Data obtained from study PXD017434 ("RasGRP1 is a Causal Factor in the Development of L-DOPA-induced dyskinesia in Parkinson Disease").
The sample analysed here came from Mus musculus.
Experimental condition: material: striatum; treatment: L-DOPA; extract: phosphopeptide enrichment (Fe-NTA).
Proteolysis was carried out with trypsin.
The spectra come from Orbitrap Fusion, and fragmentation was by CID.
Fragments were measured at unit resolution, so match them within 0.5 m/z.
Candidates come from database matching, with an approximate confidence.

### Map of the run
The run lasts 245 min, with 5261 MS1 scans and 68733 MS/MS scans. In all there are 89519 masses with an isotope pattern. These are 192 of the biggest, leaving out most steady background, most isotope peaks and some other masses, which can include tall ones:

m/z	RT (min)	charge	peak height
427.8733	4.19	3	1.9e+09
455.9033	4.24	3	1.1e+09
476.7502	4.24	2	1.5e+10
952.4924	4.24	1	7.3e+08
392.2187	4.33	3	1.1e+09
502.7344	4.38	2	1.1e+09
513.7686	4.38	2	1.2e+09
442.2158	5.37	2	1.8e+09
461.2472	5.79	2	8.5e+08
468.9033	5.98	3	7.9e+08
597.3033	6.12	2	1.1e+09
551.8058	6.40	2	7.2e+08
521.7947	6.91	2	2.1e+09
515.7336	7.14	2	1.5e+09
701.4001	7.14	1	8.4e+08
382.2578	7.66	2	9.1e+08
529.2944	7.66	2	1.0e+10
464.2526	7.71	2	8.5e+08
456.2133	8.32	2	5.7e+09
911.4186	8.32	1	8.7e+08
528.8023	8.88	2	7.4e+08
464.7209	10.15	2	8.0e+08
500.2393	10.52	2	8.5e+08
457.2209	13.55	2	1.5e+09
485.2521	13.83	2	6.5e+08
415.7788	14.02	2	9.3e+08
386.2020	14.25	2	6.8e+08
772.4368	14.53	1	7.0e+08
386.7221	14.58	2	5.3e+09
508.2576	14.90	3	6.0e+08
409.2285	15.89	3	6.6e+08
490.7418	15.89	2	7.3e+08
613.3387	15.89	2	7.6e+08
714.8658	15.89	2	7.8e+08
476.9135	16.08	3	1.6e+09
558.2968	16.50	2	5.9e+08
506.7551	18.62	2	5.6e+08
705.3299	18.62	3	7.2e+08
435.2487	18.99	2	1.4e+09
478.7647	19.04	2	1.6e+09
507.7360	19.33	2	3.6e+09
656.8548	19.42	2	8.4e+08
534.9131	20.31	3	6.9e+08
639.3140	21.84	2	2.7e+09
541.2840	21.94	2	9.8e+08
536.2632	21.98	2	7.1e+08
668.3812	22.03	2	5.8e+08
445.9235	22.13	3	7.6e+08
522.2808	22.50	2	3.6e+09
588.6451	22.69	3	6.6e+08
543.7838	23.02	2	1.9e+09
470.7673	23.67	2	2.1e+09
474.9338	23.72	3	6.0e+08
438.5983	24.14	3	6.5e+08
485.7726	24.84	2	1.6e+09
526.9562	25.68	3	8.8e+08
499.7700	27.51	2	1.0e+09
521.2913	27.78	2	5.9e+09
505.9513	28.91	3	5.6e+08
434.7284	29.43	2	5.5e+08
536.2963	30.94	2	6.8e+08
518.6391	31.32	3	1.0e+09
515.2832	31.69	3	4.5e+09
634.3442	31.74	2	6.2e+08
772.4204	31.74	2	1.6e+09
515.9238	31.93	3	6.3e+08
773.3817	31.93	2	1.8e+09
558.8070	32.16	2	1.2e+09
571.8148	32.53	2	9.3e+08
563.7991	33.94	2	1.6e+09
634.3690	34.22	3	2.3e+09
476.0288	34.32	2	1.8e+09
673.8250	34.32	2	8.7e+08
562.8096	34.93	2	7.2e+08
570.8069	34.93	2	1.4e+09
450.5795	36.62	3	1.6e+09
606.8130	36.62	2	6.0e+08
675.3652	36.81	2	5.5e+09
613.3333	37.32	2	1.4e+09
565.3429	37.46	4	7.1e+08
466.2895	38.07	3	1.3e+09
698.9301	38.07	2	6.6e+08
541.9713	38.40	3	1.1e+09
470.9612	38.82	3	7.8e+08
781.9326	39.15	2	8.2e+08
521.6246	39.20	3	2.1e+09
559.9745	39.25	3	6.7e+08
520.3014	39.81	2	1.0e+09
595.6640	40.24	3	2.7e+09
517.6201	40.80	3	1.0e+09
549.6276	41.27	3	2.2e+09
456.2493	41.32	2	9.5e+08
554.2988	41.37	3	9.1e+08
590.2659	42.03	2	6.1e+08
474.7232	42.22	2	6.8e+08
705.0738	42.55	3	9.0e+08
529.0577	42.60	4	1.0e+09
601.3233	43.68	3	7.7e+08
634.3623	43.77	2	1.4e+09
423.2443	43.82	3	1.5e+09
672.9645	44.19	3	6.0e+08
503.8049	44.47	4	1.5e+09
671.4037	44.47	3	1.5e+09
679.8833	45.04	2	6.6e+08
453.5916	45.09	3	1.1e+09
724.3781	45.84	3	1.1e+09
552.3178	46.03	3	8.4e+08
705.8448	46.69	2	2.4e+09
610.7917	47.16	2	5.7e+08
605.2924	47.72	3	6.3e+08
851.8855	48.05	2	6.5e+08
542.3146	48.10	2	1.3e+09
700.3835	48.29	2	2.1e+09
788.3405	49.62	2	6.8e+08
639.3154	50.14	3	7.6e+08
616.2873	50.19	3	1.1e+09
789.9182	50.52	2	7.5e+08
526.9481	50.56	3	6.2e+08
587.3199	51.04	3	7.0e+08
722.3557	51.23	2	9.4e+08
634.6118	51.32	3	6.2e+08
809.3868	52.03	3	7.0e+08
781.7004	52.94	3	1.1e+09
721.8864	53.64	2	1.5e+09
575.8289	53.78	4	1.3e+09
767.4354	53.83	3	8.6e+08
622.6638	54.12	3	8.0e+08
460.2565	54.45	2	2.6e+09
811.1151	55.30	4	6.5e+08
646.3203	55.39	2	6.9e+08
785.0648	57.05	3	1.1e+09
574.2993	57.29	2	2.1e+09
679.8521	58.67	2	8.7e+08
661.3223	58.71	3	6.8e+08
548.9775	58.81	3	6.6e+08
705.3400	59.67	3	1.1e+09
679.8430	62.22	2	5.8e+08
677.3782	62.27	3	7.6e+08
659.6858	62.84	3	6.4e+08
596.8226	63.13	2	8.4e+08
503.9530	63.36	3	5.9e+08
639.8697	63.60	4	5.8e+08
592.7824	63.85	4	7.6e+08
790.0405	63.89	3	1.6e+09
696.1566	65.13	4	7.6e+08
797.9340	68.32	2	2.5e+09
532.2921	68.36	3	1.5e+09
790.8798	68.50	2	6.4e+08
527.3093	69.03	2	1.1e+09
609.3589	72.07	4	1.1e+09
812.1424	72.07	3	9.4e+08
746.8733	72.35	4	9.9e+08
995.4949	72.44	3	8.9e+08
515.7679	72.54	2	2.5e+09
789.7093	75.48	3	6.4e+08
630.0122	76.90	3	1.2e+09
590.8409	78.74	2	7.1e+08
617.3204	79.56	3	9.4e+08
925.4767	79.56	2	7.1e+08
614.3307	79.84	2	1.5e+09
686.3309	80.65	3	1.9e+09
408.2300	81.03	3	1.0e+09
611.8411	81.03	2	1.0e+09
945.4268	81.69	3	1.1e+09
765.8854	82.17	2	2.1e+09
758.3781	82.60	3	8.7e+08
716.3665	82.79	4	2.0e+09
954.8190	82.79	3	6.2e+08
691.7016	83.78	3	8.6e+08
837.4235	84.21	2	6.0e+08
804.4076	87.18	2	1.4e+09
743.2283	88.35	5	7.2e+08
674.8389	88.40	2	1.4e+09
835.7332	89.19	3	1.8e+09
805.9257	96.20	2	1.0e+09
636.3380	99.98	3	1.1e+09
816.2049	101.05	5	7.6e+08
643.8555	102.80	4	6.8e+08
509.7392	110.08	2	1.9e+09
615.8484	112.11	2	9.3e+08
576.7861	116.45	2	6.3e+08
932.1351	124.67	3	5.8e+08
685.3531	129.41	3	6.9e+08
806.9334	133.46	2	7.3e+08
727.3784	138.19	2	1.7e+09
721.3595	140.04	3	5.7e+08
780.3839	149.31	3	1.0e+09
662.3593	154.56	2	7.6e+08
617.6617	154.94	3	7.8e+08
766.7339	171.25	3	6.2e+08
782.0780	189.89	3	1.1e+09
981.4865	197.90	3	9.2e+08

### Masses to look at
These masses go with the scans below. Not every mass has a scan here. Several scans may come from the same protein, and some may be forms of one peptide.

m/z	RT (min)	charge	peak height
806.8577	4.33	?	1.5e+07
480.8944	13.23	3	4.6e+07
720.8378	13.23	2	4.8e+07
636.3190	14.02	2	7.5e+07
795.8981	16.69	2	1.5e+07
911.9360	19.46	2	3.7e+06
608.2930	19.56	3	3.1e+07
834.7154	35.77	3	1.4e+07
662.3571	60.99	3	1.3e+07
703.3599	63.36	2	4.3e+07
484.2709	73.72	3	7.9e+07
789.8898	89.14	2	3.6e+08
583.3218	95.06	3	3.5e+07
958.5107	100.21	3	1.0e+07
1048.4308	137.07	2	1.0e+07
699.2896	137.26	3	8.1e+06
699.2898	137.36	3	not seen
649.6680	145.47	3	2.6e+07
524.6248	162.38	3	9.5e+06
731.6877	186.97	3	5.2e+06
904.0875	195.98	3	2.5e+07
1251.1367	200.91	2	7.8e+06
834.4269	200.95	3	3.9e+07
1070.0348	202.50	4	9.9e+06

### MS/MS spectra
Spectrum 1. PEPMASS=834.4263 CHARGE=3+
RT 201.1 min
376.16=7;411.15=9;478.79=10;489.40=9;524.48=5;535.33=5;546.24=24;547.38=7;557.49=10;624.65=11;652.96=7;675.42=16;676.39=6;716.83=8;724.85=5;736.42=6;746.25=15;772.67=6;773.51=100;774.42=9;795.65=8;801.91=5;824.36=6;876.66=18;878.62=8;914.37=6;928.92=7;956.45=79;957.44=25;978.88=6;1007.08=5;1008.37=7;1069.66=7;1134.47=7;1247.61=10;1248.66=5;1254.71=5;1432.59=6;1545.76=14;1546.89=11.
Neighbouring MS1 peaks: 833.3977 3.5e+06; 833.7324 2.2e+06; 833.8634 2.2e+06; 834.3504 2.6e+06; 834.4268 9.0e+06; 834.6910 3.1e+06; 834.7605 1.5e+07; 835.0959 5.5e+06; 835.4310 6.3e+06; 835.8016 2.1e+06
Possible sequences: {"[TMT6plex]-S[Phospho]LPLGVEELGQLPLAEGPC[Carbamidomethyl]GR": "90%"}
Fragment assignments:
376.16=7 n/a;411.15=9 n/a;478.79=10 y9^2;489.40=9 y4;524.48=5 n/a;535.33=5 y10^2;546.24=24 y5;547.38=7 y5 13C;557.49=10 n/a;624.65=11 b9^2;652.96=7 b10^2;675.42=16 y6;676.39=6 y6 13C;716.83=8 b11^2;724.85=5 n/a;736.42=6 n/a;746.25=15 y7;772.67=6 n/a;773.51=100 b12^2;774.42=9 n/a;795.65=8 n/a;801.91=5 parent-H3PO4^3;824.36=6 n/a;876.66=18 b6;878.62=8 b14^2;914.37=6 n/a;928.92=7 n/a;956.45=79 y9;957.44=25 y9 13C;978.88=6 n/a;1007.08=5 n/a;1008.37=7 n/a;1069.66=7 y10;1134.47=7 b8;1247.61=10 b9;1248.66=5 b9 13C;1254.71=5 y12;1432.59=6 b11;1545.76=14 b12;1546.89=11 b12 13C.

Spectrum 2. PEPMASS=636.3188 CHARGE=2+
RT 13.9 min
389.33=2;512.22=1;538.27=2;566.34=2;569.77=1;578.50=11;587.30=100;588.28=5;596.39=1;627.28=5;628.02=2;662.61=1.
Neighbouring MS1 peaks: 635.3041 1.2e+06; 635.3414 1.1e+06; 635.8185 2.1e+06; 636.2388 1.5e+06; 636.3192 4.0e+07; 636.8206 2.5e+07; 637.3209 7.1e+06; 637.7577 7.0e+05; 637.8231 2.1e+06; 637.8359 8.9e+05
Possible sequences: {"[TMT6plex]-RGS[Phospho]SGETLR": "70%", "[TMT6plex]-RGSS[Phospho]GETLR": "15%"}
Positional isomers that this scan does not fully resolve.
Fragment assignments (top candidate):
389.33=2 n/a;512.22=1 b3-H3PO4;538.27=2 n/a;566.34=2 n/a;569.77=1 n/a;578.50=11 n/a;587.30=100 parent-H3PO4^2;588.28=5 n/a;596.39=1 n/a;627.28=5 parent-H2O^2;628.02=2 n/a;662.61=1 n/a.

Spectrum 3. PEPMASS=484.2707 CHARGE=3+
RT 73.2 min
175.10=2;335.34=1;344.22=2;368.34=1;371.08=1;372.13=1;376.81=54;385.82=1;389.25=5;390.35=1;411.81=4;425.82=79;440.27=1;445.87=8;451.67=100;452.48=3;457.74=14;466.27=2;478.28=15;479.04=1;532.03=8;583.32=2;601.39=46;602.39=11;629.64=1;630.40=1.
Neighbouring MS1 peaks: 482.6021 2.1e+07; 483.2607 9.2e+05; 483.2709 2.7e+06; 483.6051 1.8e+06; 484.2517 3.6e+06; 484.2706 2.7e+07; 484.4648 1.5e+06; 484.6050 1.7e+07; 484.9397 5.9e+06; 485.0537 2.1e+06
Possible sequences: no reliable match

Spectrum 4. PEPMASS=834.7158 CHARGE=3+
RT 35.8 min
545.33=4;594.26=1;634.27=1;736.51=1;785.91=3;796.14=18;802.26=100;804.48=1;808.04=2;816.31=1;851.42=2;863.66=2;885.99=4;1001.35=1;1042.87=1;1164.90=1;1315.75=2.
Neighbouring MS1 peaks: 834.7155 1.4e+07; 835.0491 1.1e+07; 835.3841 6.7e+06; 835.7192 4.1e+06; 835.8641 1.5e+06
Possible sequences: {"[TMT6plex]-TSATAPAGGEQDRTES[Phospho]TETGAR": "60%", "[TMT6plex]-TSATAPAGGEQDRT[Phospho]ESTETGAR": "15%", "[TMT6plex]-TSATAPAGGEQDRTEST[Phospho]ETGAR": "10%", "[TMT6plex]-TSATAPAGGEQDRTESTET[Phospho]GAR": "5%"}
Positional isomers that this scan does not fully resolve.
Fragment assignments (top candidate):
545.33=4 y10-H3PO4^2;594.26=1 n/a;634.27=1 n/a;736.51=1 n/a;785.91=3 n/a;796.14=18 n/a;802.26=100 parent-H3PO4^3;804.48=1 n/a;808.04=2 n/a;816.31=1 n/a;851.42=2 b15^2;863.66=2 n/a;885.99=4 b16-H3PO4^2;1001.35=1 n/a;1042.87=1 n/a;1164.90=1 n/a;1315.75=2 n/a.

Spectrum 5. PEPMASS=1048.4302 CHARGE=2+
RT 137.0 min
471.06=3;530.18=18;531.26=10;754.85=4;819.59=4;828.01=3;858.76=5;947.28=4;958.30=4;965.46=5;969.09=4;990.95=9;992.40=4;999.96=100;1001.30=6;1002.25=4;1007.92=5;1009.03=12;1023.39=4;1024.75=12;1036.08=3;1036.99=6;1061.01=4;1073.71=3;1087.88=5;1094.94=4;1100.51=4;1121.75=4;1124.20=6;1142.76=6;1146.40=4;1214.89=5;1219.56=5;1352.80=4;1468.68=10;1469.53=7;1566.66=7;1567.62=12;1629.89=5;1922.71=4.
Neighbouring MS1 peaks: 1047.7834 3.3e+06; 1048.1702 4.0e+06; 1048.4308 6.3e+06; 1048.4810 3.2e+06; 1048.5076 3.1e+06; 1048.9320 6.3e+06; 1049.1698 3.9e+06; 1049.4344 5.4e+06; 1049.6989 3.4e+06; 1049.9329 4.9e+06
Possible sequences: {"[TMT6plex]-ASC[Carbamidomethyl]EALYS[Phospho]EMDPEER": "45%", "[TMT6plex]-AS[Phospho]C[Carbamidomethyl]EALYSEMDPEER": "10%"}
Positional isomers that this scan does not fully resolve.
Fragment assignments (top candidate):
471.06=3 n/a;530.18=18 y4 or b3-H2O;531.26=10 n/a;754.85=4 n/a;819.59=4 n/a;828.01=3 n/a;858.76=5 n/a;947.28=4 n/a;958.30=4 n/a;965.46=5 n/a;969.09=4 n/a;990.95=9 n/a;992.40=4 n/a;999.96=100 n/a;1001.30=6 n/a;1002.25=4 n/a;1007.92=5 n/a;1009.03=12 n/a;1023.39=4 n/a;1024.75=12 b7;1036.08=3 n/a;1036.99=6 n/a;1061.01=4 n/a;1073.71=3 n/a;1087.88=5 n/a;1094.94=4 n/a;1100.51=4 n/a;1121.75=4 n/a;1124.20=6 n/a;1142.76=6 n/a;1146.40=4 n/a;1214.89=5 n/a;1219.56=5 n/a;1352.80=4 n/a;1468.68=10 b11-H3PO4;1469.53=7 b11-H3PO4 13C;1566.66=7 b11;1567.62=12 n/a;1629.89=5 n/a;1922.71=4 n/a.

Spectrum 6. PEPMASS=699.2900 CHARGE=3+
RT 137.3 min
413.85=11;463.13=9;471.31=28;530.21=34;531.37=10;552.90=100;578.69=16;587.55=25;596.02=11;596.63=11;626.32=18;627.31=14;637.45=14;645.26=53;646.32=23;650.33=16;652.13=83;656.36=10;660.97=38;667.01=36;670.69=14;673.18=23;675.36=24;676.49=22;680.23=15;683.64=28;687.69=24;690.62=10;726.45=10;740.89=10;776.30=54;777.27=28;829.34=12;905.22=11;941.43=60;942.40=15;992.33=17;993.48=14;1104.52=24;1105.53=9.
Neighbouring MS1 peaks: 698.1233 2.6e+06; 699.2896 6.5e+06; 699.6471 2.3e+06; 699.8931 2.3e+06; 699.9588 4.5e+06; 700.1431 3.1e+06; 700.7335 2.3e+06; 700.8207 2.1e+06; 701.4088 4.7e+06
Possible sequences: {"[TMT6plex]-AS[Phospho]C[Carbamidomethyl]EALYSEMDPEER": "95%"}
Fragment assignments:
413.85=11 n/a;463.13=9 n/a;471.31=28 n/a;530.21=34 y4;531.37=10 y4 13C;552.90=100 b7^2;578.69=16 y9^2;587.55=25 n/a;596.02=11 n/a;596.63=11 n/a;626.32=18 n/a;627.31=14 n/a;637.45=14 n/a;645.26=53 y5;646.32=23 y5 13C;650.33=16 n/a;652.13=83 n/a;656.36=10 n/a;660.97=38 b9^2;667.01=36 parent-H3PO4^3;670.69=14 n/a;673.18=23 n/a;675.36=24 n/a;676.49=22 n/a;680.23=15 n/a;683.64=28 n/a;687.69=24 n/a;690.62=10 n/a;726.45=10 b10^2;740.89=10 n/a;776.30=54 y6;777.27=28 y6 13C;829.34=12 n/a;905.22=11 y7;941.43=60 b6;942.40=15 b6 13C;992.33=17 y8;993.48=14 n/a;1104.52=24 b7;1105.53=9 b7 13C.

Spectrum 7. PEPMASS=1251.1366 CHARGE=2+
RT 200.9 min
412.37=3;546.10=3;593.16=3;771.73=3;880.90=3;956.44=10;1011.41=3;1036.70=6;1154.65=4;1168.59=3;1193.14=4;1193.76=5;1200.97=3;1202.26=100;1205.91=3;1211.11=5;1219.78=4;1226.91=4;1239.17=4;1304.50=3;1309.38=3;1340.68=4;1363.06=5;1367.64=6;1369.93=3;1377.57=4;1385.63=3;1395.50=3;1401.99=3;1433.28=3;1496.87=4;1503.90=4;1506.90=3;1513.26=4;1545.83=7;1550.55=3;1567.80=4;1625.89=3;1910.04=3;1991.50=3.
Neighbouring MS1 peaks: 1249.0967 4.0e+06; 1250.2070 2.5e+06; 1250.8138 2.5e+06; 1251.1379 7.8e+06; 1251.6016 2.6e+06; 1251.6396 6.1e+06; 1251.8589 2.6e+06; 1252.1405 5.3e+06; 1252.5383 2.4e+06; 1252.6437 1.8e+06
The same neutral mass as scan 1, in a different charge state and at about the same time. The peaks in common include that scan's b12, y5 and y9.
Possible sequences: {"[TMT6plex]-S[Phospho]LPLGVEELGQLPLAEGPC[Carbamidomethyl]GR": "90%"}
Fragment assignments:
412.37=3 b2-H3PO4;546.10=3 y5;593.16=3 n/a;771.73=3 n/a;880.90=3 n/a;956.44=10 y9;1011.41=3 n/a;1036.70=6 b8-H3PO4;1154.65=4 n/a;1168.59=3 n/a;1193.14=4 n/a;1193.76=5 n/a;1200.97=3 n/a;1202.26=100 parent-H3PO4^2;1205.91=3 n/a;1211.11=5 n/a;1219.78=4 a9;1226.91=4 n/a;1239.17=4 n/a;1304.50=3 b10;1309.38=3 n/a;1340.68=4 n/a;1363.06=5 n/a;1367.64=6 y13;1369.93=3 n/a;1377.57=4 n/a;1385.63=3 n/a;1395.50=3 n/a;1401.99=3 n/a;1433.28=3 n/a;1496.87=4 y14;1503.90=4 n/a;1506.90=3 n/a;1513.26=4 n/a;1545.83=7 b12;1550.55=3 n/a;1567.80=4 n/a;1625.89=3 n/a;1910.04=3 n/a;1991.50=3 n/a.

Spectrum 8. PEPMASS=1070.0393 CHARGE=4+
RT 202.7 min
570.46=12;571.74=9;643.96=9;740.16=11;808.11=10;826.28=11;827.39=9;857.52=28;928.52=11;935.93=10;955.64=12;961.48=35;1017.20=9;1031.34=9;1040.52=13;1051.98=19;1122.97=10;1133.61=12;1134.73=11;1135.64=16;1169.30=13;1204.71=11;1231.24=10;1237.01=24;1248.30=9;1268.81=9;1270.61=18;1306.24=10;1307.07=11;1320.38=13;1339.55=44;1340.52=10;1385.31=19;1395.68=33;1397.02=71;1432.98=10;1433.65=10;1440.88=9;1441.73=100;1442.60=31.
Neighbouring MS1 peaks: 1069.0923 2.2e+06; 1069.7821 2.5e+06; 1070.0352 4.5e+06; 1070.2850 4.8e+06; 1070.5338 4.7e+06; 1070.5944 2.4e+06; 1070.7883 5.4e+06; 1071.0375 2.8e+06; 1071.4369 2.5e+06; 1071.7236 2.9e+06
Possible sequences: no reliable match

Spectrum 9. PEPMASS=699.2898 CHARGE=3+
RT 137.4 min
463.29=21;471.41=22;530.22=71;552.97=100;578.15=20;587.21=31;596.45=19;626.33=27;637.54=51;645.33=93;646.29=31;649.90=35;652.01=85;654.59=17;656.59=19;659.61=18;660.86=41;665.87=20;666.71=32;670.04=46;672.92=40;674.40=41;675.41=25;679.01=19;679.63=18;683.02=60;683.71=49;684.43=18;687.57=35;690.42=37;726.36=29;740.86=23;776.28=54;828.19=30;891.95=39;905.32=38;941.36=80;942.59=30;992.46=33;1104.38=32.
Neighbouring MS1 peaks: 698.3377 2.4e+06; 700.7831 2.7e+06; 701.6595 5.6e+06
The same precursor as scan 6 and at about the same time. Shared peaks include that scan's b7^2, b9^2, b10^2, y4, y5, y6, y7 and y8.
Possible sequences: {"[TMT6plex]-AS[Phospho]C[Carbamidomethyl]EALYSEMDPEER": "98%"}
Fragment assignments:
463.29=21 n/a;471.41=22 b6^2;530.22=71 y4;552.97=100 b7^2;578.15=20 y9^2;587.21=31 b8-H2O^2;596.45=19 b8^2;626.33=27 n/a;637.54=51 n/a;645.33=93 y5;646.29=31 y5 13C;649.90=35 n/a;652.01=85 n/a;654.59=17 n/a;656.59=19 n/a;659.61=18 n/a;660.86=41 b9^2;665.87=20 n/a;666.71=32 parent-H3PO4^3;670.04=46 n/a;672.92=40 n/a;674.40=41 n/a;675.41=25 n/a;679.01=19 n/a;679.63=18 n/a;683.02=60 n/a;683.71=49 n/a;684.43=18 n/a;687.57=35 n/a;690.42=37 n/a;726.36=29 b10^2;740.86=23 n/a;776.28=54 y6;828.19=30 b5;891.95=39 n/a;905.32=38 y7;941.36=80 b6;942.59=30 n/a;992.46=33 y8;1104.38=32 b7.

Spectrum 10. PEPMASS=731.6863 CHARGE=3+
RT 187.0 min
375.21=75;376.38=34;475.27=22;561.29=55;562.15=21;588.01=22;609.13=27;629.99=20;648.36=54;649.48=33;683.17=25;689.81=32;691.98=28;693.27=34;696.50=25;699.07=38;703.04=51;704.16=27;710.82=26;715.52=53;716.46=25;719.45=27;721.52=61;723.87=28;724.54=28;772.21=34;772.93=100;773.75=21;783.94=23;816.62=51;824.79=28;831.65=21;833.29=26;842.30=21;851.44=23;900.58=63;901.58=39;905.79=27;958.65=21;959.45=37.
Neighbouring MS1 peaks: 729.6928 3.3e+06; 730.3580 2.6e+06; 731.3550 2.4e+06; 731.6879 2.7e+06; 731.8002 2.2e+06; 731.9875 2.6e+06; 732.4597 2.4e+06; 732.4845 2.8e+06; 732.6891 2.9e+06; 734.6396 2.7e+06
Possible sequences: {"[TMT6plex]-SSSSQGS[Phospho]LMEQISSVVTR at M+1": "25%", "[TMT6plex]-SSSS[Phospho]QGSLMEQISSVVTR at M+1": "15%", "[TMT6plex]-SSS[Phospho]SQGSLMEQISSVVTR at M+1": "15%", "[TMT6plex]-SS[Phospho]SSQGSLMEQISSVVTR at M+1": "15%"}
Positional isomers that this scan does not fully resolve.
Fragment assignments (top candidate):
375.21=75 y3;376.38=34 n/a;475.27=22 n/a;561.29=55 y5;562.15=21 y5 13C;588.01=22 b9^2;609.13=27 n/a;629.99=20 n/a;648.36=54 y6;649.48=33 n/a;683.17=25 n/a;689.81=32 n/a;691.98=28 n/a;693.27=34 n/a;696.50=25 n/a;699.07=38 parent-H3PO4^3;703.04=51 n/a;704.16=27 n/a;710.82=26 n/a;715.52=53 y12^2;716.46=25 n/a;719.45=27 n/a;721.52=61 n/a;723.87=28 b12-H3PO4^2;724.54=28 n/a;772.21=34 n/a;772.93=100 b12^2;773.75=21 n/a;783.94=23 n/a;816.62=51 b13^2;824.79=28 n/a;831.65=21 n/a;833.29=26 n/a;842.30=21 n/a;851.44=23 y15^2;900.58=63 b15-H2O^2;901.58=39 n/a;905.79=27 n/a;958.65=21 n/a;959.45=37 n/a.

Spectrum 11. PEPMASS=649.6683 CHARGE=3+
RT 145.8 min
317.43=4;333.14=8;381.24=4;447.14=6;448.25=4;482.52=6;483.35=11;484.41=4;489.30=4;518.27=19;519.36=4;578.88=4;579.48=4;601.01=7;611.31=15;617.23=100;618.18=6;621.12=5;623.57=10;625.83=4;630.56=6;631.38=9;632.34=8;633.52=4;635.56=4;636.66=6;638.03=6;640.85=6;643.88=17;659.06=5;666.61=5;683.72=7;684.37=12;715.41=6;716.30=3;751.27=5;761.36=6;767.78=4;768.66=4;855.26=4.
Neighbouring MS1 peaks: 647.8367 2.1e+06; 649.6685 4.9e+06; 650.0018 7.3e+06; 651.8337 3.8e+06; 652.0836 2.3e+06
Possible sequences: {"[TMT6plex]-SPS[Phospho]PISTLSHLAGSAGR": "75%", "[TMT6plex]-S[Phospho]PSPISTLSHLAGSAGR": "20%"}
Positional isomers that this scan does not fully resolve.
Fragment assignments (top candidate):
317.43=4 n/a;333.14=8 n/a;381.24=4 n/a;447.14=6 y5;448.25=4 n/a;482.52=6 n/a;483.35=11 b3-H3PO4;484.41=4 b3-H3PO4 13C;489.30=4 n/a;518.27=19 y6;519.36=4 y6 13C;578.88=4 y12^2;579.48=4 n/a;601.01=7 n/a;611.31=15 n/a;617.23=100 parent-H3PO4^3;618.18=6 n/a;621.12=5 n/a;623.57=10 n/a;625.83=4 n/a;630.56=6 n/a;631.38=9 y7;632.34=8 n/a;633.52=4 n/a;635.56=4 y13^2;636.66=6 n/a;638.03=6 n/a;640.85=6 n/a;643.88=17 parent-H2O^3;659.06=5 b10^2;666.61=5 b11-H3PO4^2;683.72=7 n/a;684.37=12 y14^2;715.41=6 b11^2;716.30=3 n/a;751.27=5 n/a;761.36=6 n/a;767.78=4 n/a;768.66=4 n/a;855.26=4 n/a.

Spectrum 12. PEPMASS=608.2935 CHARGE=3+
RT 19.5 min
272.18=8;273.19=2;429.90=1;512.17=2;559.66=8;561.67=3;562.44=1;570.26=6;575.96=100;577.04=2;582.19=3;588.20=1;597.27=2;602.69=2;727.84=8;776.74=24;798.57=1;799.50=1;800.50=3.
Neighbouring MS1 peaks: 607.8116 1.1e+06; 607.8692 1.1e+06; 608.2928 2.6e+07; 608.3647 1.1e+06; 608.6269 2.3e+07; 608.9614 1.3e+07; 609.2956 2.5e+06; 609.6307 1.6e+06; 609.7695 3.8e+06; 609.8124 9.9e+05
Possible sequences: {"[TMT6plex]-RGS[Phospho]PEEATEREPR": "85%"}
Fragment assignments:
272.18=8 y2;273.19=2 n/a;429.90=1 n/a;512.17=2 n/a;559.66=8 n/a;561.67=3 n/a;562.44=1 n/a;570.26=6 n/a;575.96=100 parent-H3PO4^3;577.04=2 n/a;582.19=3 a3;588.20=1 n/a;597.27=2 n/a;602.69=2 parent-H2O^3;727.84=8 b11-H3PO4^2;776.74=24 b11^2;798.57=1 n/a;799.50=1 n/a;800.50=3 n/a.

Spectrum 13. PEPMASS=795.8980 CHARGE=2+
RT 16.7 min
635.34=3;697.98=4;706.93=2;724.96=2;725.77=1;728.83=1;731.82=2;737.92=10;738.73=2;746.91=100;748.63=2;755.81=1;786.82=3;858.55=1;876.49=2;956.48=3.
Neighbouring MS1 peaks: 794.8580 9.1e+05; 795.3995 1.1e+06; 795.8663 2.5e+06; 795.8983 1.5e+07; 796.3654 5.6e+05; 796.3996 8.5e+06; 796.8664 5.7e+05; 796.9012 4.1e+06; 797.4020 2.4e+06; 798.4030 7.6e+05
Possible sequences: {"[TMT6plex]-SS[Phospho]K[TMT6plex]DTSTGGGR": "30%", "[TMT6plex]-S[Phospho]SK[TMT6plex]DTSTGGGR": "25%"}
Positional isomers that this scan does not fully resolve.
Fragment assignments (top candidate):
635.34=3 y7;697.98=4 n/a;706.93=2 n/a;724.96=2 n/a;725.77=1 n/a;728.83=1 n/a;731.82=2 n/a;737.92=10 n/a;738.73=2 n/a;746.91=100 parent-H3PO4^2;748.63=2 n/a;755.81=1 n/a;786.82=3 parent-H2O^2;858.55=1 b4-H3PO4;876.49=2 n/a;956.48=3 b4.

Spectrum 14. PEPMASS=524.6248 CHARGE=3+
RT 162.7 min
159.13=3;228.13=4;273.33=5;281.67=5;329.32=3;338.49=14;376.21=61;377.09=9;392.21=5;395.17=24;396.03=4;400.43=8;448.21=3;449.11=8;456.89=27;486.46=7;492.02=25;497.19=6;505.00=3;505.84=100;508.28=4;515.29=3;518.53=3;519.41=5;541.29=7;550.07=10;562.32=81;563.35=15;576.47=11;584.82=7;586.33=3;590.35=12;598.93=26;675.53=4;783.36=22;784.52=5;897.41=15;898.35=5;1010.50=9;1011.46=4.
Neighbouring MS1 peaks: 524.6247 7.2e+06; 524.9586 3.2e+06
Possible sequences: {"[TMT6plex]-SSS[Phospho]LVNLWK[TMT6plex]": "75%", "[TMT6plex]-SS[Phospho]SLVNLWK[TMT6plex]": "15%", "[TMT6plex]-S[Phospho]SSLVNLWK[TMT6plex]": "5%"}
Positional isomers that this scan does not fully resolve.
Fragment assignments (top candidate):
159.13=3 imm(W);228.13=4 n/a;273.33=5 n/a;281.67=5 y2^2;329.32=3 n/a;338.49=14 y3^2;376.21=61 y1 or a2;377.09=9 n/a;392.21=5 b5^2;395.17=24 y4^2;396.03=4 n/a;400.43=8 b6-H3PO4^2;448.21=3 n/a;449.11=8 b6^2;456.89=27 b7-H3PO4^2;486.46=7 n/a;492.02=25 parent-H3PO4^3;497.19=6 n/a;505.00=3 n/a;505.84=100 b7^2;508.28=4 n/a;515.29=3 n/a;518.53=3 n/a;519.41=5 n/a;541.29=7 n/a;550.07=10 b8-H3PO4^2;562.32=81 y2;563.35=15 y2 13C;576.47=11 n/a;584.82=7 y7^2;586.33=3 b4-H3PO4;590.35=12 n/a;598.93=26 b8^2;675.53=4 y3;783.36=22 b5;784.52=5 b5 13C;897.41=15 b6;898.35=5 b6 13C;1010.50=9 b7;1011.46=4 b7 13C.

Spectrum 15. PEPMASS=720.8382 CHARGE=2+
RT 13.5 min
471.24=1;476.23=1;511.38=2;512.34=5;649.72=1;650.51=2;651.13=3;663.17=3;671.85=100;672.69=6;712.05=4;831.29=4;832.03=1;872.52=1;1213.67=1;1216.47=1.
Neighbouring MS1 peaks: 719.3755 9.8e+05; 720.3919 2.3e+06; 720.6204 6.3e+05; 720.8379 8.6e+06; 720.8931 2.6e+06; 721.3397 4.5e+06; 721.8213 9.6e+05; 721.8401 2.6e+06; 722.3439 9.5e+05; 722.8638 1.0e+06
Possible sequences: {"[TMT6plex]-RGS[Phospho]PEEATER": "60%"}
Fragment assignments:
471.24=1 n/a;476.23=1 y4;511.38=2 n/a;512.34=5 b3-H3PO4;649.72=1 n/a;650.51=2 n/a;651.13=3 n/a;663.17=3 n/a;671.85=100 parent-H3PO4^2;672.69=6 n/a;712.05=4 parent-H2O^2;831.29=4 y7;832.03=1 n/a;872.52=1 n/a;1213.67=1 n/a;1216.47=1 n/a.

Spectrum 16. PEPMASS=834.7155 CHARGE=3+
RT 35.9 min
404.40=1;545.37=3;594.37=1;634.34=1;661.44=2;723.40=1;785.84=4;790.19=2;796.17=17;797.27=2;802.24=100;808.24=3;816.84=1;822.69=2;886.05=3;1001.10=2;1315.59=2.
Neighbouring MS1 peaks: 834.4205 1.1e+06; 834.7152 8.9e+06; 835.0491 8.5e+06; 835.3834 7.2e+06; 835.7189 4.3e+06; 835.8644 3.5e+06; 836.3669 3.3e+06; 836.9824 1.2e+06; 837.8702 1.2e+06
Possible sequences: {"[TMT6plex]-TSATAPAGGEQDRTES[Phospho]TETGAR": "30%", "[TMT6plex]-TSATAPAGGEQDRT[Phospho]ESTETGAR": "25%"}
Positional isomers that this scan does not fully resolve.
Fragment assignments (top candidate):
404.40=1 n/a;545.37=3 y10-H3PO4^2;594.37=1 n/a;634.34=1 y6;661.44=2 b5;723.40=1 n/a;785.84=4 n/a;790.19=2 n/a;796.17=17 n/a;797.27=2 n/a;802.24=100 parent-H3PO4^3;808.24=3 n/a;816.84=1 n/a;822.69=2 n/a;886.05=3 b16-H3PO4^2;1001.10=2 b18-H3PO4^2;1315.59=2 b12.

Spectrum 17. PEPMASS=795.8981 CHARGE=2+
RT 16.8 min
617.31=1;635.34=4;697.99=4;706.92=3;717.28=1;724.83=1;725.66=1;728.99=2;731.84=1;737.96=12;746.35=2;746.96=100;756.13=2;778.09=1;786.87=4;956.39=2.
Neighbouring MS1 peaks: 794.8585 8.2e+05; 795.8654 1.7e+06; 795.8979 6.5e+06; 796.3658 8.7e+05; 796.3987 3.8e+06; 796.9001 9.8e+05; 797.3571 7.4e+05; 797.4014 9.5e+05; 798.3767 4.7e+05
Possible sequences: {"[TMT6plex]-SS[Phospho]K[TMT6plex]DTSTGGGR": "30%", "[TMT6plex]-S[Phospho]SK[TMT6plex]DTSTGGGR": "25%"}
Positional isomers that this scan does not fully resolve.
Fragment assignments (top candidate):
617.31=1 n/a;635.34=4 y7;697.99=4 n/a;706.92=3 n/a;717.28=1 n/a;724.83=1 n/a;725.66=1 n/a;728.99=2 n/a;731.84=1 n/a;737.96=12 n/a;746.35=2 n/a;746.96=100 parent-H3PO4^2;756.13=2 n/a;778.09=1 n/a;786.87=4 parent-H2O^2;956.39=2 n/a.

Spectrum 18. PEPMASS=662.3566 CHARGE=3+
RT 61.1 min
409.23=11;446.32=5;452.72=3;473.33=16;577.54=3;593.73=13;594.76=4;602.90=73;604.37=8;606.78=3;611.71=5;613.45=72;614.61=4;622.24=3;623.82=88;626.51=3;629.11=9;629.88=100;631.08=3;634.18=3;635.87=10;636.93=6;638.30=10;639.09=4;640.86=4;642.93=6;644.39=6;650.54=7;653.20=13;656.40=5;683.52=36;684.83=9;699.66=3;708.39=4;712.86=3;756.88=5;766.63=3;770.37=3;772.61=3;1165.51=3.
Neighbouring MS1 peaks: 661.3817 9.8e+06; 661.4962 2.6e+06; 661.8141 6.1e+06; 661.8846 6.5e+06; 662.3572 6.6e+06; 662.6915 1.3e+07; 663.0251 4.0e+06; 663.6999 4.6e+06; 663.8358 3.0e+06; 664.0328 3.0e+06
Possible sequences: {"[TMT6plex]-DK[TMT6plex]DSGSSS[Phospho]PLPK[TMT6plex]": "40%", "[TMT6plex]-DK[TMT6plex]DSGSS[Phospho]SPLPK[TMT6plex]": "30%", "[TMT6plex]-DK[TMT6plex]DSGS[Phospho]SSPLPK[TMT6plex]": "15%"}
Positional isomers that this scan does not fully resolve.
Fragment assignments (top candidate):
409.23=11 b3^2;446.32=5 n/a;452.72=3 b4^2;473.33=16 y2;577.54=3 n/a;593.73=13 y10-H3PO4^2;594.76=4 n/a;602.90=73 b8-H3PO4^2;604.37=8 n/a;606.78=3 n/a;611.71=5 n/a;613.45=72 n/a;614.61=4 n/a;622.24=3 n/a;623.82=88 n/a;626.51=3 n/a;629.11=9 n/a;629.88=100 parent-H3PO4^3;631.08=3 n/a;634.18=3 n/a;635.87=10 n/a;636.93=6 n/a;638.30=10 n/a;639.09=4 n/a;640.86=4 n/a;642.93=6 n/a;644.39=6 n/a;650.54=7 n/a;653.20=13 n/a;656.40=5 n/a;683.52=36 y4;684.83=9 n/a;699.66=3 n/a;708.39=4 n/a;712.86=3 n/a;756.88=5 n/a;766.63=3 n/a;770.37=3 n/a;772.61=3 n/a;1165.51=3 n/a.

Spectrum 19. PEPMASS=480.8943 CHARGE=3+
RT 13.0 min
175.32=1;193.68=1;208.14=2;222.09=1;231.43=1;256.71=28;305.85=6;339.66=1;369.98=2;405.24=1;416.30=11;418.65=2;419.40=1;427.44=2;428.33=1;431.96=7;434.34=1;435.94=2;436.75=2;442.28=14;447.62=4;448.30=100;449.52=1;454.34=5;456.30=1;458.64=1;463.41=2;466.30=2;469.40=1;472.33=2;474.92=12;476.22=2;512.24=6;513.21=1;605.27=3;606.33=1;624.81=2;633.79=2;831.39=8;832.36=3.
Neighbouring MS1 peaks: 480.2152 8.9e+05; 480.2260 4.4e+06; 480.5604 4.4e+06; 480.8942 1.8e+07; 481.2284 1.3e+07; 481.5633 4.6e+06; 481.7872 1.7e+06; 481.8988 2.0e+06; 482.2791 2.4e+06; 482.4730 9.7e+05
Possible sequences: {"[TMT6plex]-RGS[Phospho]PEEATER": "99%"}
Fragment assignments:
175.32=1 n/a;193.68=1 n/a;208.14=2 n/a;222.09=1 n/a;231.43=1 n/a;256.71=28 b3-H3PO4^2;305.85=6 n/a;339.66=1 n/a;369.98=2 n/a;405.24=1 n/a;416.30=11 y7^2;418.65=2 b5^2;419.40=1 n/a;427.44=2 n/a;428.33=1 n/a;431.96=7 n/a;434.34=1 n/a;435.94=2 n/a;436.75=2 n/a;442.28=14 n/a;447.62=4 n/a;448.30=100 parent-H3PO4^3;449.52=1 n/a;454.34=5 n/a;456.30=1 n/a;458.64=1 n/a;463.41=2 n/a;466.30=2 n/a;469.40=1 n/a;472.33=2 n/a;474.92=12 n/a;476.22=2 y4;512.24=6 b3-H3PO4;513.21=1 b3-H3PO4 13C;605.27=3 y5;606.33=1 y5 13C;624.81=2 n/a;633.79=2 b9^2;831.39=8 y7;832.36=3 y7 13C.

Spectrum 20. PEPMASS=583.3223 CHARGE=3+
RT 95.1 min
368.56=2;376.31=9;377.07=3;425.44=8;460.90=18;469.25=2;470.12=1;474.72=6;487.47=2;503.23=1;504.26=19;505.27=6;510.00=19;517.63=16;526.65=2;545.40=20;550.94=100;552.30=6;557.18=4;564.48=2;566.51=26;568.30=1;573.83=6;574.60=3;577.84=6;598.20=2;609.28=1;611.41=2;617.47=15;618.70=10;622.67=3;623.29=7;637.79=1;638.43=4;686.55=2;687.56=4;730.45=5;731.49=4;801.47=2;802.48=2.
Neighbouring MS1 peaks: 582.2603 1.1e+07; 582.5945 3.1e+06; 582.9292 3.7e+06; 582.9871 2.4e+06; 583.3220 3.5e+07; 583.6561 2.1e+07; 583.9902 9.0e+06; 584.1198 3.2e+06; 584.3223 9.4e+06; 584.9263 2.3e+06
Possible sequences: {"[TMT6plex]-GLS[Phospho]EHNALLQK[TMT6plex]": "99%"}
Fragment assignments:
368.56=2 n/a;376.31=9 y1;377.07=3 n/a;425.44=8 b6-H3PO4^2;460.90=18 b7-H3PO4^2;469.25=2 b3-H3PO4;470.12=1 n/a;474.72=6 n/a;487.47=2 n/a;503.23=1 n/a;504.26=19 y2;505.27=6 y2 13C;510.00=19 b7^2;517.63=16 b8-H3PO4^2;526.65=2 n/a;545.40=20 n/a;550.94=100 parent-H3PO4^3;552.30=6 n/a;557.18=4 n/a;564.48=2 n/a;566.51=26 b8^2;568.30=1 n/a;573.83=6 b9-H3PO4^2;574.60=3 n/a;577.84=6 n/a;598.20=2 n/a;609.28=1 n/a;611.41=2 n/a;617.47=15 y3;618.70=10 n/a;622.67=3 n/a;623.29=7 n/a;637.79=1 n/a;638.43=4 n/a;686.55=2 n/a;687.56=4 n/a;730.45=5 y4;731.49=4 n/a;801.47=2 n/a;802.48=2 n/a.

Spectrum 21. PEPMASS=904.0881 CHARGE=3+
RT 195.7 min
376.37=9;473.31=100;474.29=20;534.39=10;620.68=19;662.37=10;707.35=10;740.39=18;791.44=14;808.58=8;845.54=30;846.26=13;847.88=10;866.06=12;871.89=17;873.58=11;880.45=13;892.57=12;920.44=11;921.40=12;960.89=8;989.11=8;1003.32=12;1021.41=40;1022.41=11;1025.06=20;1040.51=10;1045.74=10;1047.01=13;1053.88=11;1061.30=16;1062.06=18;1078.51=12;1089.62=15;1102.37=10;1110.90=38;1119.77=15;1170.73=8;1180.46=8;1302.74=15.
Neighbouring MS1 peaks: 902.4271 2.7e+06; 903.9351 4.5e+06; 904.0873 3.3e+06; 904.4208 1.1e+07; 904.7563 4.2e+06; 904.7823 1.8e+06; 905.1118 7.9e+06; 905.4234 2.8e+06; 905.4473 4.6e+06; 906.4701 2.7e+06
Possible sequences: {"[Acetyl]-SLQYGAEETPLAGSYGAADS[Phospho]FPK[TMT6plex]": "35%", "[Acetyl]-SLQYGAEETPLAGSY[Phospho]GAADSFPK[TMT6plex]": "20%", "[Acetyl]-SLQYGAEET[Phospho]PLAGSYGAADSFPK[TMT6plex]": "20%", "[Acetyl]-SLQYGAEETPLAGS[Phospho]YGAADSFPK[TMT6plex]": "20%"}
Positional isomers that this scan does not fully resolve.
Fragment assignments (top candidate):
376.37=9 y1;473.31=100 y2;474.29=20 y2 13C;534.39=10 b4;620.68=19 y3;662.37=10 b6;707.35=10 n/a;740.39=18 y12^2;791.44=14 b7;808.58=8 n/a;845.54=30 y14^2;846.26=13 n/a;847.88=10 n/a;866.06=12 n/a;871.89=17 parent-H3PO4^3;873.58=11 n/a;880.45=13 n/a;892.57=12 n/a;920.44=11 b8;921.40=12 n/a;960.89=8 y16^2;989.11=8 n/a;1003.32=12 n/a;1021.41=40 b9;1022.41=11 b9 13C;1025.06=20 y17^2;1040.51=10 n/a;1045.74=10 n/a;1047.01=13 n/a;1053.88=11 n/a;1061.30=16 n/a;1062.06=18 n/a;1078.51=12 n/a;1089.62=15 n/a;1102.37=10 n/a;1110.90=38 b21-H2O^2;1119.77=15 b21^2;1170.73=8 y20^2;1180.46=8 n/a;1302.74=15 b12.

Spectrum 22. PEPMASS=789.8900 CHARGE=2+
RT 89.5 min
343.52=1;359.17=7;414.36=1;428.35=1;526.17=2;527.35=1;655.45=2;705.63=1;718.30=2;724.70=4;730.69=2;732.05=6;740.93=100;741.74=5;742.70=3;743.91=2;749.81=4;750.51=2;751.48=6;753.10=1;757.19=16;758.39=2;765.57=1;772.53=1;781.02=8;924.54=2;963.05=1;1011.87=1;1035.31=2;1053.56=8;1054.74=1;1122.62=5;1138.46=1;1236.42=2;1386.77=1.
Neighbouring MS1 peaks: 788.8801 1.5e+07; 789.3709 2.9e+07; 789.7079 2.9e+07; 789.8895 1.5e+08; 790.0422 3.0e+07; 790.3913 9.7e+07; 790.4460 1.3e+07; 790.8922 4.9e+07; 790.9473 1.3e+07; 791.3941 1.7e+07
Possible sequences: {"[TMT6plex]-LAIQGPEDS[Phospho]PSR": "98%"}
Fragment assignments:
343.52=1 n/a;359.17=7 y3;414.36=1 n/a;428.35=1 n/a;526.17=2 y4;527.35=1 n/a;655.45=2 b4;705.63=1 n/a;718.30=2 n/a;724.70=4 n/a;730.69=2 n/a;732.05=6 n/a;740.93=100 parent-H3PO4^2;741.74=5 n/a;742.70=3 n/a;743.91=2 n/a;749.81=4 n/a;750.51=2 n/a;751.48=6 n/a;753.10=1 n/a;757.19=16 n/a;758.39=2 n/a;765.57=1 n/a;772.53=1 n/a;781.02=8 parent-H2O^2;924.54=2 n/a;963.05=1 n/a;1011.87=1 n/a;1035.31=2 n/a;1053.56=8 b8;1054.74=1 b8 13C;1122.62=5 b9-H3PO4;1138.46=1 y11-H3PO4;1236.42=2 y11;1386.77=1 n/a.

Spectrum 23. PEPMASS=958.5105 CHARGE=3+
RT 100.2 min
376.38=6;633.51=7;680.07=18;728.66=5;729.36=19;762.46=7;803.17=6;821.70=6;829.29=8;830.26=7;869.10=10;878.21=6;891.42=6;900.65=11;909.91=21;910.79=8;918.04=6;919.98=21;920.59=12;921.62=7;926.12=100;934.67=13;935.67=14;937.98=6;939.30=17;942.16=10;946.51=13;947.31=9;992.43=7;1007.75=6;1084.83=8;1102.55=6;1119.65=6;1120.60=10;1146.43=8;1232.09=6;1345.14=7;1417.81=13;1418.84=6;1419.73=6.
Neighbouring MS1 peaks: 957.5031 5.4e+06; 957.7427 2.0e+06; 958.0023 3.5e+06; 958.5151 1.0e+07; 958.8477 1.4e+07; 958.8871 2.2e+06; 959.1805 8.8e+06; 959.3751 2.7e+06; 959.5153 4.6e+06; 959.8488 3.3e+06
Possible sequences: {"[TMT6plex]-QK[TMT6plex]SAT[Phospho]SLSN[Deamidated]GGAIQTQESGIK[TMT6plex]": "50%"}
Fragment assignments:
376.38=6 y1;633.51=7 y4;680.07=18 b9-H3PO4^2;728.66=5 n/a;729.36=19 b9^2;762.46=7 y5;803.17=6 n/a;821.70=6 b12^2;829.29=8 b13-H3PO4^2;830.26=7 n/a;869.10=10 b13-H2O^2;878.21=6 b13^2;891.42=6 n/a;900.65=11 n/a;909.91=21 n/a;910.79=8 n/a;918.04=6 n/a;919.98=21 n/a;920.59=12 n/a;921.62=7 n/a;926.12=100 parent-H3PO4^3;934.67=13 n/a;935.67=14 n/a;937.98=6 n/a;939.30=17 n/a;942.16=10 b14^2;946.51=13 n/a;947.31=9 n/a;992.43=7 n/a;1007.75=6 b16-H3PO4^2;1084.83=8 n/a;1102.55=6 y8-NH3;1119.65=6 y8;1120.60=10 n/a;1146.43=8 n/a;1232.09=6 n/a;1345.14=7 n/a;1417.81=13 y12;1418.84=6 y12 13C;1419.73=6 n/a.

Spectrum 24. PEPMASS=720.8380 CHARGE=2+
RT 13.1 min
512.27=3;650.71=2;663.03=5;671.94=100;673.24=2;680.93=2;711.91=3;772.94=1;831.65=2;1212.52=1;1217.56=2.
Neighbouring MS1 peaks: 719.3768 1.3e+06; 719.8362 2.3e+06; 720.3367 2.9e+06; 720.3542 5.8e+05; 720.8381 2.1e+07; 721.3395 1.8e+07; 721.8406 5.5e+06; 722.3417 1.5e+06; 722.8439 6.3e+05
Possible sequences: {"[TMT6plex]-RGS[Phospho]PEEATER": "60%"}
Fragment assignments:
512.27=3 b3-H3PO4;650.71=2 n/a;663.03=5 n/a;671.94=100 parent-H3PO4^2;673.24=2 n/a;680.93=2 n/a;711.91=3 parent-H2O^2;772.94=1 n/a;831.65=2 y7;1212.52=1 n/a;1217.56=2 n/a.

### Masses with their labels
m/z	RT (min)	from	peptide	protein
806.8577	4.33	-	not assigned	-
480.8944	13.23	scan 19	[TMT6plex]-RGS[Phospho]PEEATER	Cacna1b
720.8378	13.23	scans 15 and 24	[TMT6plex]-RGS[Phospho]PEEATER (uncertain)	Cacna1b, if the peptide is right
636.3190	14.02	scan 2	[TMT6plex]-RGS[Phospho]SGETLR (site uncertain)	Grm5
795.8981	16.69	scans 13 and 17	[TMT6plex]-SS[Phospho]K[TMT6plex]DTSTGGGR (only a guess)	Grin1, if the peptide is right
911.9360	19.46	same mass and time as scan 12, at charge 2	[TMT6plex]-RGS[Phospho]PEEATEREPR	Cacna1b
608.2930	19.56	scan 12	[TMT6plex]-RGS[Phospho]PEEATEREPR	Cacna1b
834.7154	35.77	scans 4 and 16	[TMT6plex]-TSATAPAGGEQDRTES[Phospho]TETGAR (site uncertain)	Cacna1b
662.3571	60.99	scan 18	[TMT6plex]-DK[TMT6plex]DSGSSS[Phospho]PLPK[TMT6plex] (site uncertain)	Glcci1
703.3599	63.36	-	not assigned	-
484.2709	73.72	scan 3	not assigned	-
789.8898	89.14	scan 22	[TMT6plex]-LAIQGPEDS[Phospho]PSR	Mlf2
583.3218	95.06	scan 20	[TMT6plex]-GLS[Phospho]EHNALLQK[TMT6plex]	Cacna1b
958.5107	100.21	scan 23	[TMT6plex]-QK[TMT6plex]SAT[Phospho]SLSN[Deamidated]GGAIQTQESGIK[TMT6plex] (only a guess)	Cacna1b, if the peptide is right
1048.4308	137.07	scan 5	[TMT6plex]-ASC[Carbamidomethyl]EALYS[Phospho]EMDPEER (only a guess)	Cacna1b, if the peptide is right
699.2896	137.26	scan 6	[TMT6plex]-AS[Phospho]C[Carbamidomethyl]EALYSEMDPEER	Cacna1b
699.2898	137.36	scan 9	[TMT6plex]-AS[Phospho]C[Carbamidomethyl]EALYSEMDPEER	Cacna1b
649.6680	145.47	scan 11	[TMT6plex]-SPS[Phospho]PISTLSHLAGSAGR (site uncertain)	Grm5
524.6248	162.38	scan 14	[TMT6plex]-SSS[Phospho]LVNLWK[TMT6plex] (site uncertain)	Grm5
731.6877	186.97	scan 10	[TMT6plex]-SSSSQGS[Phospho]LMEQISSVVTR at M+1 (only a guess)	Grm5, if the peptide is right
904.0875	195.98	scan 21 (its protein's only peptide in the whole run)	[Acetyl]-SLQYGAEETPLAGSYGAADS[Phospho]FPK[TMT6plex] (site uncertain)	Rragc (rests on one peptide)
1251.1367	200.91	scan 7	[TMT6plex]-S[Phospho]LPLGVEELGQLPLAEGPC[Carbamidomethyl]GR	Rgs14
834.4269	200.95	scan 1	[TMT6plex]-S[Phospho]LPLGVEELGQLPLAEGPC[Carbamidomethyl]GR	Rgs14
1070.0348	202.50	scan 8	not assigned	-

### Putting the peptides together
- Scans 2, 11 and 14: 3 peptides of Metabotropic glutamate receptor 5 (Grm5, Q3UVX5). These scans cover residues 858-866, 868-876 and 1014-1030 of its 1203 residues. Scan 10 may belong here too.
- Scans 4, 6, 9, 12, 19 and 20: 5 peptides of Voltage-dependent N-type calcium channel subunit alpha-1B (Cacna1b, O55017). These scans cover residues 782-796, 860-881, 913-925 and 2219-2229 of its 2327 residues. Scans 5, 15, 16, 23 and 24 may belong here too.